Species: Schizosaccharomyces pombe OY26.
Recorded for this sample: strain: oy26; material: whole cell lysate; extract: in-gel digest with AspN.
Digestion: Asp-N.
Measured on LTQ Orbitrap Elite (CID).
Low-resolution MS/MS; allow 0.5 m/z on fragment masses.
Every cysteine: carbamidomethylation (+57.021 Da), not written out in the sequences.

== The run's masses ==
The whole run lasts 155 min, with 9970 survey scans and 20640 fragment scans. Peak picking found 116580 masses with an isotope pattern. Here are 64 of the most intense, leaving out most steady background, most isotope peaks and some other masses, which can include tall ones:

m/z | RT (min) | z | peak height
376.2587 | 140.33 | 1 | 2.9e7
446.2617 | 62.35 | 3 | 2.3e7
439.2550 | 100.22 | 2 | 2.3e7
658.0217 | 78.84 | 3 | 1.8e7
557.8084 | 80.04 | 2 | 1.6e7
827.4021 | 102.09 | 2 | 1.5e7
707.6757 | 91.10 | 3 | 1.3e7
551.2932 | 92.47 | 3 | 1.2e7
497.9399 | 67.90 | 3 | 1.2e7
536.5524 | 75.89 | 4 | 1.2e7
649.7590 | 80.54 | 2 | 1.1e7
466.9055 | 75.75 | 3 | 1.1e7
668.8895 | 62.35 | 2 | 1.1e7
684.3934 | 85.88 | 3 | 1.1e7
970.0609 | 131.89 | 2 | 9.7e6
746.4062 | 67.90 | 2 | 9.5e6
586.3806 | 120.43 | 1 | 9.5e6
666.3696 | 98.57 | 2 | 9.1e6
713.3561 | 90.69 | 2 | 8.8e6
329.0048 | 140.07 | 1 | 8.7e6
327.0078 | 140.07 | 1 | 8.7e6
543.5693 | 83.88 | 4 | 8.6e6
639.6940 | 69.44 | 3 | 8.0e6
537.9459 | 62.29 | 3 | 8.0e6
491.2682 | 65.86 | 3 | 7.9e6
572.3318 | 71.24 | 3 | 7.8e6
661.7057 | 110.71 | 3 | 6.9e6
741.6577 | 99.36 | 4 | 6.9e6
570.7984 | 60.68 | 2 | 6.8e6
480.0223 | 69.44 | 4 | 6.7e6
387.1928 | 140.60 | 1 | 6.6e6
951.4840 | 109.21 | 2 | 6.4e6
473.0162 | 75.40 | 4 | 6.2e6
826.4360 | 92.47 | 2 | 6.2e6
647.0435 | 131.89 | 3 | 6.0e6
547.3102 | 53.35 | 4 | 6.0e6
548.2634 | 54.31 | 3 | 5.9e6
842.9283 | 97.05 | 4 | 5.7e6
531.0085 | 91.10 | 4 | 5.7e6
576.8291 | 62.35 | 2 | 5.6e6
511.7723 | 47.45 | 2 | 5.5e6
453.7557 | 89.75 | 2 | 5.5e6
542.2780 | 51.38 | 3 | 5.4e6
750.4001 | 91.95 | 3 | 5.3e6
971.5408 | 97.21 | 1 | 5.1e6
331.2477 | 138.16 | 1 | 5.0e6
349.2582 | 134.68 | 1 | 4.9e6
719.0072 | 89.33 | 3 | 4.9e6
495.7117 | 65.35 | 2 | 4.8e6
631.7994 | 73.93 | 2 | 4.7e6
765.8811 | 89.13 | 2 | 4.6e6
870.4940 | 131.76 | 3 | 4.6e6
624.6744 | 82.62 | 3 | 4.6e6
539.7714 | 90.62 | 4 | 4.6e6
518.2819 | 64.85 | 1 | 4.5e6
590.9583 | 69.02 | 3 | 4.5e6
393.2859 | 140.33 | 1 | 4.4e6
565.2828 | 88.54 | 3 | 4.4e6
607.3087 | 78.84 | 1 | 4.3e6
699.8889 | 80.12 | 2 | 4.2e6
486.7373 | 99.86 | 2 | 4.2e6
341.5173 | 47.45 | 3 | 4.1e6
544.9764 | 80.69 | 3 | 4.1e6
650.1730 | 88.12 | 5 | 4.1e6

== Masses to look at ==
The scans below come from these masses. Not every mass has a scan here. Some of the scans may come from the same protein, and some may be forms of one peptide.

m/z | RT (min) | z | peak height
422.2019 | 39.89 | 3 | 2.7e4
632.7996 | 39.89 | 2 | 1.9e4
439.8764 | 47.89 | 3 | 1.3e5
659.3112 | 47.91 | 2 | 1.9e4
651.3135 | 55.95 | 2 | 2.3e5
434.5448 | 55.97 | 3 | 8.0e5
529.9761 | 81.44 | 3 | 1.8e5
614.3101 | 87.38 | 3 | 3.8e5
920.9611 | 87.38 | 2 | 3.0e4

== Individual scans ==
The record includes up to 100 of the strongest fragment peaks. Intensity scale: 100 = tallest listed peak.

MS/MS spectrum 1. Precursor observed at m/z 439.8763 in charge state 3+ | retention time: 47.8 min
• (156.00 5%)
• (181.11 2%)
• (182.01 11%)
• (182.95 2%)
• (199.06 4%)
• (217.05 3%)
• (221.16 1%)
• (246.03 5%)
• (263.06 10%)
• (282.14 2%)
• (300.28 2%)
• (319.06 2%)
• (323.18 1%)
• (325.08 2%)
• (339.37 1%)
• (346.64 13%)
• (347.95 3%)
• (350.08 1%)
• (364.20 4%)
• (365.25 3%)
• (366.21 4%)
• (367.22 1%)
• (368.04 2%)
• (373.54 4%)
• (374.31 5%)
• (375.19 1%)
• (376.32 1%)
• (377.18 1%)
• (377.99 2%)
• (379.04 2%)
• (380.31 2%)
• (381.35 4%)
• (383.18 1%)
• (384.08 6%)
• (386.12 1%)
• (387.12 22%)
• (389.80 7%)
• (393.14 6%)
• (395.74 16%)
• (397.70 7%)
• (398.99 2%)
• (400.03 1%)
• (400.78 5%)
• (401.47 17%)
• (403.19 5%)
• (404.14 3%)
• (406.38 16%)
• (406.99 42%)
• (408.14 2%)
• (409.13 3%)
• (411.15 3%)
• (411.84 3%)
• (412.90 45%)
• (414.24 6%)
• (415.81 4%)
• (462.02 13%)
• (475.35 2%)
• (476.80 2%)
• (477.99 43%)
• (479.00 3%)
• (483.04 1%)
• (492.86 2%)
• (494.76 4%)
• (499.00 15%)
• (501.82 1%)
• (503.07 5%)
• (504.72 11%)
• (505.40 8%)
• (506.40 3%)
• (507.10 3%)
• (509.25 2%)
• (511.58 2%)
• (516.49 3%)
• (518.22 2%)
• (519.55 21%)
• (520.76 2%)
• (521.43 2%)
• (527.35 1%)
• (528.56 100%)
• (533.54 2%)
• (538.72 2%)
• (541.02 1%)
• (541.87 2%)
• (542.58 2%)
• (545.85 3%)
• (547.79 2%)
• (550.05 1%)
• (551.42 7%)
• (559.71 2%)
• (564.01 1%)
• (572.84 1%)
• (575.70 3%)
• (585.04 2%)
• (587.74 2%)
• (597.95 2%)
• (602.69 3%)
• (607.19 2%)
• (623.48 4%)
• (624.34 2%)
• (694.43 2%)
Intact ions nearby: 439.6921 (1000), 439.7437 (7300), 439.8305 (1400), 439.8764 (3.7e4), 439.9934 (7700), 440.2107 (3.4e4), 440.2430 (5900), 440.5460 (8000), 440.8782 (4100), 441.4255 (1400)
Sequence: DM[Oxidation]TPYAEKPIH (0.99)
From: Ornithine aminotransferase car2 (car2, Q9P7L5)
Fragment assignments: 528.56 [y9++] | 412.90 [b7++] | 477.99 [y8++] | 519.55 [y9-H2O++] | 263.06 [b2] | 156.00 [y1] | 366.21 [y3] | 364.20 [b3] | 623.48 [y5] | 694.43 [y6] | 367.22 [y3 M+1]

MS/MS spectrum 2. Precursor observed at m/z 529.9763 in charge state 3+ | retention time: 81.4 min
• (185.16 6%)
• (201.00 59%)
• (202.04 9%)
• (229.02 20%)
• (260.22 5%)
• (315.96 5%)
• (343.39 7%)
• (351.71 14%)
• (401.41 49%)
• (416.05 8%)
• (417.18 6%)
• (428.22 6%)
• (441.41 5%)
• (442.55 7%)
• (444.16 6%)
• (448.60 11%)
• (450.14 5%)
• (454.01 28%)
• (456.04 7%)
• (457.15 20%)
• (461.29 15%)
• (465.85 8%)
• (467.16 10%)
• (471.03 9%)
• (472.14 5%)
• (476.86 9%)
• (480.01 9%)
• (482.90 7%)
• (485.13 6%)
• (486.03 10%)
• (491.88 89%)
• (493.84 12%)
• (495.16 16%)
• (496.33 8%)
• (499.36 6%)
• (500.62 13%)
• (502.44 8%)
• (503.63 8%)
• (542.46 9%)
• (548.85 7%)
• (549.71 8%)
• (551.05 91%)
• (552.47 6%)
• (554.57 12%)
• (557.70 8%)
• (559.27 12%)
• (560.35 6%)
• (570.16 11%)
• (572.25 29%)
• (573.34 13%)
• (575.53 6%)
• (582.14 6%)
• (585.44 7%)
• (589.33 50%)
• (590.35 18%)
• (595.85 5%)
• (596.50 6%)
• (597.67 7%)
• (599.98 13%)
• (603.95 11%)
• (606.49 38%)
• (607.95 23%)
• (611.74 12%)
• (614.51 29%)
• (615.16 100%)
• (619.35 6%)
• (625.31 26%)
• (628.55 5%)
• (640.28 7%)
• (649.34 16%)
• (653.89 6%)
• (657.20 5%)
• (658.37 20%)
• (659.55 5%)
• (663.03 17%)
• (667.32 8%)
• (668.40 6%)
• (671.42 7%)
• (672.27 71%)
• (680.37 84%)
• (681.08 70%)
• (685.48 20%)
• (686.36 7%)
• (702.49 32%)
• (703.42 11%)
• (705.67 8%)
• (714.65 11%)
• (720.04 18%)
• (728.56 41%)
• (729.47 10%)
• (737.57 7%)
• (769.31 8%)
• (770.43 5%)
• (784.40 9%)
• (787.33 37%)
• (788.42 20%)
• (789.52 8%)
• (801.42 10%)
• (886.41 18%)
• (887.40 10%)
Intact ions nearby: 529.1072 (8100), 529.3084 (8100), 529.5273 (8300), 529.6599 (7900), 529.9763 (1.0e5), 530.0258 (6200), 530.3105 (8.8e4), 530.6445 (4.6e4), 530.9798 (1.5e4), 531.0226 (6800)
Sequence: DLMKGIEVIKKSLN (0.99)
From: Ornithine aminotransferase car2 (car2, Q9P7L5)
Fragment assignments: 615.16 [y11++] | 551.05 [y10++] | 680.37 [y12++] | 672.27 [b12++] | 201.00 [a2] | 589.33 [y5] | 401.41 [y7++] | 728.56 [b13++] | 787.33 [b7] | 702.49 [y6] | 572.25 [y5-NH3] | 788.42 [b7 M+1] | 658.37 [b6] | 886.41 [b8] | 590.35 [y5 M+1] | 663.03 [b12-H2O++] | 461.29 [y4] | 351.71 [y6++] | 573.34 [y5-NH3 M+1] | 703.42 [y6 M+1] | 801.42 [y7] | 887.40 [b8 M+1] | 784.40 [y7-NH3] | 465.85 [y8++] | 769.31 [b7-H2O] | 640.28 [b6-H2O] | 659.55 [b6 M+1]

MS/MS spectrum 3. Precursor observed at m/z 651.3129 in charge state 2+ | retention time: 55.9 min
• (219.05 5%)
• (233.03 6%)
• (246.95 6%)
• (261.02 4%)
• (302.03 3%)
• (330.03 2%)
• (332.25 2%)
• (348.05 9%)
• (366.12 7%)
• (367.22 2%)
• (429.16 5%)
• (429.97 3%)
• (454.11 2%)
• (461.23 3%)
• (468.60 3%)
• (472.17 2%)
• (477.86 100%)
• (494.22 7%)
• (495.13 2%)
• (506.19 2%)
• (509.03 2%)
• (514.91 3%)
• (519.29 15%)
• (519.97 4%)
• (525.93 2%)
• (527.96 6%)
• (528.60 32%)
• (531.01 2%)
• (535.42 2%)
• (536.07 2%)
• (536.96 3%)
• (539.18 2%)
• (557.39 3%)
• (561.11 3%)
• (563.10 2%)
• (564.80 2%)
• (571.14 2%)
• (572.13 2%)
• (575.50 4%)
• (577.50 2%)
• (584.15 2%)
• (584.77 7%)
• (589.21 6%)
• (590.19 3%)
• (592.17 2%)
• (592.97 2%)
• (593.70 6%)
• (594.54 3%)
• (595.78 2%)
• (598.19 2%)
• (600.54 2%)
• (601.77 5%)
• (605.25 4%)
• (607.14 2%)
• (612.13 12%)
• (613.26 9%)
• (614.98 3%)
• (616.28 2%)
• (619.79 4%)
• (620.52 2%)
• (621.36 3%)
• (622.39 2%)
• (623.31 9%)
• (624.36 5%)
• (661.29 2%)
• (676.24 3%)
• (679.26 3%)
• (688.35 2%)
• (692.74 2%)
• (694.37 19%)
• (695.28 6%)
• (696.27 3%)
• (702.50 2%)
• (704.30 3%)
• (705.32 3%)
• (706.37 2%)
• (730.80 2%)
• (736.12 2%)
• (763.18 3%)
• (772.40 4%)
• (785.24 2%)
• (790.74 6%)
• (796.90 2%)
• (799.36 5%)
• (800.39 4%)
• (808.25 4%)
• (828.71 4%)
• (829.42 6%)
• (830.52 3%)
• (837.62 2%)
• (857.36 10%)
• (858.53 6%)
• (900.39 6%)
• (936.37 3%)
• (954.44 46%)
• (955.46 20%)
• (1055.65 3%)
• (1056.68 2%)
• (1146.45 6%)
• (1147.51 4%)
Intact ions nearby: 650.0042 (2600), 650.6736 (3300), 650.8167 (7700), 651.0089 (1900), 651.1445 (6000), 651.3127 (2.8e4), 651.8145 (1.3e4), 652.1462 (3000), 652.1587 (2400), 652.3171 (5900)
Against scan 1, the neutral mass is about 16.00 Da lighter. Recurring here: scan 1's y3, y5, y6, y8++ and y9++. Moved by the same mass: that scan's b2 to 246.95, b3 to 348.05.
Sequence: DMTPYAEKPIH (0.99)
From: Ornithine aminotransferase car2 (car2, Q9P7L5)
Fragment assignments: 477.86 [y8++] | 954.44 [y8] | 528.60 [y9++] | 955.46 [y8 M+1] | 694.37 [y6] | 519.29 [y9-H2O++] | 857.36 [y7] | 348.05 [b3] | 623.31 [y5] | 366.12 [y3] | 494.22 [y4] | 1146.45 [b10] | 695.28 [y6 M+1] | 246.95 [b2] | 858.53 [y7 M+1] | 219.05 [a2] | 808.25 [b7] | 1147.51 [b10 M+1] | 605.25 [y5-H2O] | 679.26 [b6] | 495.13 [y4 M+1] | 367.22 [y3 M+1]

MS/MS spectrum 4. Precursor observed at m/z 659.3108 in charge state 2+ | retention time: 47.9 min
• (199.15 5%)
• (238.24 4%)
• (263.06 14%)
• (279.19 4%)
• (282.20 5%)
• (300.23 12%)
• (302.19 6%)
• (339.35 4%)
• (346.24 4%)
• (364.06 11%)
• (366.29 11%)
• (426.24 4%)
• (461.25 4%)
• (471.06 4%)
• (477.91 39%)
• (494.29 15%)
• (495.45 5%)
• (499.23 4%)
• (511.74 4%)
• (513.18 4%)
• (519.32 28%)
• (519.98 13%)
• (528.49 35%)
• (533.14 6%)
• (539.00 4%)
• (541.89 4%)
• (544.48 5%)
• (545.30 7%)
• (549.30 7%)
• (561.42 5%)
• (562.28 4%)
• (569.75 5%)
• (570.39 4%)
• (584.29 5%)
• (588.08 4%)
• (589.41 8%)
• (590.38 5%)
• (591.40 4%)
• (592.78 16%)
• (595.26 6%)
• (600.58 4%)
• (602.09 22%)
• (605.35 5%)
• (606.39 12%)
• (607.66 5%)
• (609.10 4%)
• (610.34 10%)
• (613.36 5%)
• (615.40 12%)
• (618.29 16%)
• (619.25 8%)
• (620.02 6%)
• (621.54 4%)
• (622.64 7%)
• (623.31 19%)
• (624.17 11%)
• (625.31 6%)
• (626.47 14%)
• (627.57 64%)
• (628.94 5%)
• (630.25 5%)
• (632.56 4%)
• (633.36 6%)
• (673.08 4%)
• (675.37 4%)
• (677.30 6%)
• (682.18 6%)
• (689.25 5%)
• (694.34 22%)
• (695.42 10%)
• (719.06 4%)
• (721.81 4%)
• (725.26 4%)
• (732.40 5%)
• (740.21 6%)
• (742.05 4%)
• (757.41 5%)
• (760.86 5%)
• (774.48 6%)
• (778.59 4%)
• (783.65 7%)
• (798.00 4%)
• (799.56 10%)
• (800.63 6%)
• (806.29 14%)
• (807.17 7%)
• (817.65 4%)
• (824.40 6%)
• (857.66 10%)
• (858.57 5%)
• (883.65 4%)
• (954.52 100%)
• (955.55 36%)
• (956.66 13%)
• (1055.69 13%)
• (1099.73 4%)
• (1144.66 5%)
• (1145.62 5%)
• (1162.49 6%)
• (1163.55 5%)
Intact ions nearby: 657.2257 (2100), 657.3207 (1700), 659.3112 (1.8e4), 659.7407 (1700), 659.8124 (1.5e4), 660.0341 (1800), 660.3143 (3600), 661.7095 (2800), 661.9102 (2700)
The same neutral mass as scan 1, at another charge and at about the same time. The peaks in common include that scan's b2, b3, y3, y5, y6, y8++ and y9++.
Sequence: DM[Oxidation]TPYAEKPIH (0.99)
From: Ornithine aminotransferase car2 (car2, Q9P7L5)
Fragment assignments: 954.52 [y8] | 477.91 [y8++] | 955.55 [y8 M+1] | 528.49 [y9++] | 519.32 [y9-H2O++] | 602.09 [y10++] | 694.34 [y6] | 623.31 [y5] | 592.78 [y10-H2O++] | 494.29 [y4] | 263.06 [b2] | 806.29 [b7-H2O] | 1055.69 [y9] | 366.29 [y3] | 364.06 [b3] | 695.42 [y6 M+1] | 807.17 [b7-H2O M+1] | 1162.49 [b10] | 824.40 [b7] | 495.45 [y4 M+1] | 1163.55 [b10 M+1] | 605.35 [y5-H2O] | 461.25 [b4]

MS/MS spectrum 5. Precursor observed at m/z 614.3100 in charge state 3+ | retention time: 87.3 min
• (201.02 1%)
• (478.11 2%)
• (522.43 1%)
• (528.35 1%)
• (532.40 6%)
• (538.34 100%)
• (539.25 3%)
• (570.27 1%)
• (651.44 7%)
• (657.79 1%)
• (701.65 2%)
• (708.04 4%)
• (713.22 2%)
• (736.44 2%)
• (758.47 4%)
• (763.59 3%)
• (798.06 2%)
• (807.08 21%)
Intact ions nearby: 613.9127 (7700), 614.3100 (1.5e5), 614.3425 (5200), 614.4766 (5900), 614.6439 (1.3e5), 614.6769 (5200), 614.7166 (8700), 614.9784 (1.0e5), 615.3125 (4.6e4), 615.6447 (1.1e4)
Sequence: DLPTIDMTPYAEKPIH (0.90)
From: Ornithine aminotransferase car2 (car2, Q9P7L5)
Fragment assignments: 538.34 [y14+++] | 807.08 [y14++] | 651.44 [y11++] | 532.40 [y14-H2O+++] | 708.04 [y12++] | 798.06 [y14-H2O++]

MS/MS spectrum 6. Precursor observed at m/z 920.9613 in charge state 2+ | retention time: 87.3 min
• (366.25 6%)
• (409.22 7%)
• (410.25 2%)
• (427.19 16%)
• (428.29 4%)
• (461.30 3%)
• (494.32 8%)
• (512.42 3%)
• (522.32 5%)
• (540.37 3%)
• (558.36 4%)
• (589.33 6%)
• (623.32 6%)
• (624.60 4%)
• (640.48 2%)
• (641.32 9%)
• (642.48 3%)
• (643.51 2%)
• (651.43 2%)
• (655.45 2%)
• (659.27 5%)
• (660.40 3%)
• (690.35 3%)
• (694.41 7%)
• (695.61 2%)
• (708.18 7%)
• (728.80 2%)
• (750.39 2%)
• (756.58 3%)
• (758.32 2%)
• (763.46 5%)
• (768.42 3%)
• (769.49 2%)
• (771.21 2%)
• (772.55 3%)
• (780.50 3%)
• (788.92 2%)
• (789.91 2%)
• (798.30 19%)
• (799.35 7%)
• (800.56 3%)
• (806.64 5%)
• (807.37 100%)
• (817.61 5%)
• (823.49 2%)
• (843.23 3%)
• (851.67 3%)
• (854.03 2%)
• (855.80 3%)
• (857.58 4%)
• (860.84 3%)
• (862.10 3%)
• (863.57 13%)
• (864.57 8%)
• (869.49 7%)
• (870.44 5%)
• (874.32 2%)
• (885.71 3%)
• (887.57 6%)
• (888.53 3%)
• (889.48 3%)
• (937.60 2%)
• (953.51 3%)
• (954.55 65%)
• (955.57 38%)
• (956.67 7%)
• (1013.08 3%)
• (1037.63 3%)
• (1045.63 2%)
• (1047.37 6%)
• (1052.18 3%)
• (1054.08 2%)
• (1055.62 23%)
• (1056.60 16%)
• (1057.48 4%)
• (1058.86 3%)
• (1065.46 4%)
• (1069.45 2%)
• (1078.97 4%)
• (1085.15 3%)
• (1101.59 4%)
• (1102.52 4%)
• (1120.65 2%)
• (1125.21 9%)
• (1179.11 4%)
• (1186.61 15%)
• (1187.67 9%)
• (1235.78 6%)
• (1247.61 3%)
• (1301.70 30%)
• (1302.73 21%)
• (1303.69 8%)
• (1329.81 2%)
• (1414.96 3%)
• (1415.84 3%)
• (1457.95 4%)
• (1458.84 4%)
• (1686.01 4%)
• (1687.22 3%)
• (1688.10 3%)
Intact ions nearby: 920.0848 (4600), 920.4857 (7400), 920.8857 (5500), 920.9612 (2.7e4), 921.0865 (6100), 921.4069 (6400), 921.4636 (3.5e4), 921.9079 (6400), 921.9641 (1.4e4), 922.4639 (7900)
Against scan 3, this peptide measures about 539.30 Da heavier. The peaks in common include that scan's y3, y4, y5, y6, y7 and y8. Shifted by that mass: that scan's b3 to 887.57 (b8 here), b10 to 1686.01 (b15 here).
Sequence: DLPTIDMTPYAEKPIH (0.99)
From: Ornithine aminotransferase car2 (car2, Q9P7L5)
Fragment assignments: 807.37 [y14++] | 954.55 [y8] | 955.57 [y8 M+1] | 1301.70 [y11] | 1055.62 [y9] | 1302.73 [y11 M+1] | 1056.60 [y9 M+1] | 427.19 [b4] | 1186.61 [y10] | 863.57 [y15++] | 1187.67 [y10 M+1] | 494.32 [y4] | 409.22 [b4-H2O] | 869.49 [b8-H2O] | 694.41 [y6] | 366.25 [y3] | 887.57 [b8] | 623.32 [y5] | 522.32 [b5-H2O] | 870.44 [b8-H2O M+1] | 857.58 [y7] | 1686.01 [b15] | 428.29 [b4 M+1] | 888.53 [b8 M+1] | 768.42 [b7-H2O] | 540.37 [b5] | 1037.63 [y9-H2O] | 512.42 [a5] | 695.61 [y6 M+1] | 655.45 [b6] | 937.60 [y8-NH3]

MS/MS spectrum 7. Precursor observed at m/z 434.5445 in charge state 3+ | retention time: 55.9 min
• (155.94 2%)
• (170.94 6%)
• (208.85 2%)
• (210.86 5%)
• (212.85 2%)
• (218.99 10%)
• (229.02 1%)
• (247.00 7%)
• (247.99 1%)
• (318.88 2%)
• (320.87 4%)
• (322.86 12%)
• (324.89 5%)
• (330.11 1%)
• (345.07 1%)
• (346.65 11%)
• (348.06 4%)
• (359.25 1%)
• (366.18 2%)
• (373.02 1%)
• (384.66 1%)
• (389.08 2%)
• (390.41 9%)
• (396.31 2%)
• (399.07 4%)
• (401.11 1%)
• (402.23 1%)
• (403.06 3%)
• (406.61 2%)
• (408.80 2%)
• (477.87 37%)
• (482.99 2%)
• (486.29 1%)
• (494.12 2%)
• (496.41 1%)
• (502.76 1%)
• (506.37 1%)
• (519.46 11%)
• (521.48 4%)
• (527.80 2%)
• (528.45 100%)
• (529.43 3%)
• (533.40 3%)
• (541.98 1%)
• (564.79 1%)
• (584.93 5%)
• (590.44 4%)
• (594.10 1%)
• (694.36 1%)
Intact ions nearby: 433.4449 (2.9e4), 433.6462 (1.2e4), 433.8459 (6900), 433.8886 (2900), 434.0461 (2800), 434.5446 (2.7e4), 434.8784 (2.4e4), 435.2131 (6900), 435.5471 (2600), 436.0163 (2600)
Same neutral mass as scan 3, in a different charge state and at about the same time. The peaks in common include that scan's b2, y3, y8++ and y9++.
Sequence: DMTPYAEKPIH (0.99)
From: Ornithine aminotransferase car2 (car2, Q9P7L5)
Fragment assignments: 528.45 [y9++] | 477.87 [y8++] | 346.65 [y9-H2O+++] | 519.46 [y9-H2O++] | 218.99 [a2] | 390.41 [y10-H2O+++] | 247.00 [b2] | 366.18 [y3] | 155.94 [y1]

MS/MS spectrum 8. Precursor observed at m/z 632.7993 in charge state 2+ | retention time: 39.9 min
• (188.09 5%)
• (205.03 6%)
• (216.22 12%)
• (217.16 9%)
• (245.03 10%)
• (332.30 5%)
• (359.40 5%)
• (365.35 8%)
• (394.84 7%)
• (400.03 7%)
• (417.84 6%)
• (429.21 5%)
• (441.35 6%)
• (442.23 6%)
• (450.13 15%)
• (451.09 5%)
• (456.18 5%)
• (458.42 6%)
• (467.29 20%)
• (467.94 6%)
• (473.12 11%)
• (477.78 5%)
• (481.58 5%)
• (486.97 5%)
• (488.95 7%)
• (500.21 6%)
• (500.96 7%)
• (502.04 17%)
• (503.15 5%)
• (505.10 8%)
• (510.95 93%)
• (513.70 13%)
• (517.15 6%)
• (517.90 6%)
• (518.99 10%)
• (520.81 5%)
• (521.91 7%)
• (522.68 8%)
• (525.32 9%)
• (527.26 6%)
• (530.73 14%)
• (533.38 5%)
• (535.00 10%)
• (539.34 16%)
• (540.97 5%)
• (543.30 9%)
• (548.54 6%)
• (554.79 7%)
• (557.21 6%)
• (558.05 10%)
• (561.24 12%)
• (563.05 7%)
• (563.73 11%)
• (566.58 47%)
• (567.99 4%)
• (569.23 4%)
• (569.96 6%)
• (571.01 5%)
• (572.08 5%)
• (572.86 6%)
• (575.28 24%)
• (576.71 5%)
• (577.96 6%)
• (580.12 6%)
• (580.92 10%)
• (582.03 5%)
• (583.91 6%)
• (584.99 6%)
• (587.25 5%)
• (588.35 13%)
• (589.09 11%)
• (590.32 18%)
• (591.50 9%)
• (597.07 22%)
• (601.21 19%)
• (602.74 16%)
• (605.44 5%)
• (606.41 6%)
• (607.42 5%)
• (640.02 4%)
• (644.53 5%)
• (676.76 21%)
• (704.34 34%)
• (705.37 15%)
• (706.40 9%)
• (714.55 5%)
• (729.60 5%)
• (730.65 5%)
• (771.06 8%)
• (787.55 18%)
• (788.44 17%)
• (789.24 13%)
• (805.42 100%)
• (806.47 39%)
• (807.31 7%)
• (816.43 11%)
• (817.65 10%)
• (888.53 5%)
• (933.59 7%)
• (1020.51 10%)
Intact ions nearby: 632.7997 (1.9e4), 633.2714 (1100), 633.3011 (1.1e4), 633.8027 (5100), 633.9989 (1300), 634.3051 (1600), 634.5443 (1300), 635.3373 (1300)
Sequence: DESKTNGRTAW (0.99)
From: Ornithine aminotransferase car2 (car2, Q9P7L5)
Fragment assignments: 805.42 [y7] | 510.95 [y9++] | 566.58 [y10-H2O++] | 806.47 [y7 M+1] | 704.34 [y6] | 575.28 [y10++] | 467.29 [y8++] | 590.32 [y5] | 705.37 [y6 M+1] | 561.24 [b5] | 245.03 [b2] | 1020.51 [y9] | 591.50 [y5 M+1] | 543.30 [b5-H2O] | 933.59 [y8] | 205.03 [y1] | 442.23 [b4-H2O] | 888.53 [b8] | 533.38 [y4]

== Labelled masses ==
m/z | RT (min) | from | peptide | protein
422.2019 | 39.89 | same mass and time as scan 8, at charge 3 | DESKTNGRTAW | car2
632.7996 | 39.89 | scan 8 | DESKTNGRTAW | car2
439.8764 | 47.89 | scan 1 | DM[Oxidation]TPYAEKPIH | car2
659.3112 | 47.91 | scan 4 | DM[Oxidation]TPYAEKPIH | car2
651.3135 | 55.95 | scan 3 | DMTPYAEKPIH | car2
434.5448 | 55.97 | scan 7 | DMTPYAEKPIH | car2
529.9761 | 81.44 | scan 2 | DLMKGIEVIKKSLN | car2
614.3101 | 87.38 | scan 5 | DLPTIDMTPYAEKPIH | car2
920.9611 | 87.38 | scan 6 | DLPTIDMTPYAEKPIH | car2

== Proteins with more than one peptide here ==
- Scans 1, 2, 3, 4, 5, 6, 7 and 8: 4 peptides of Ornithine aminotransferase car2 (car2, Q9P7L5). These scans cover residues 366-376 and 409-438 of its 438 residues.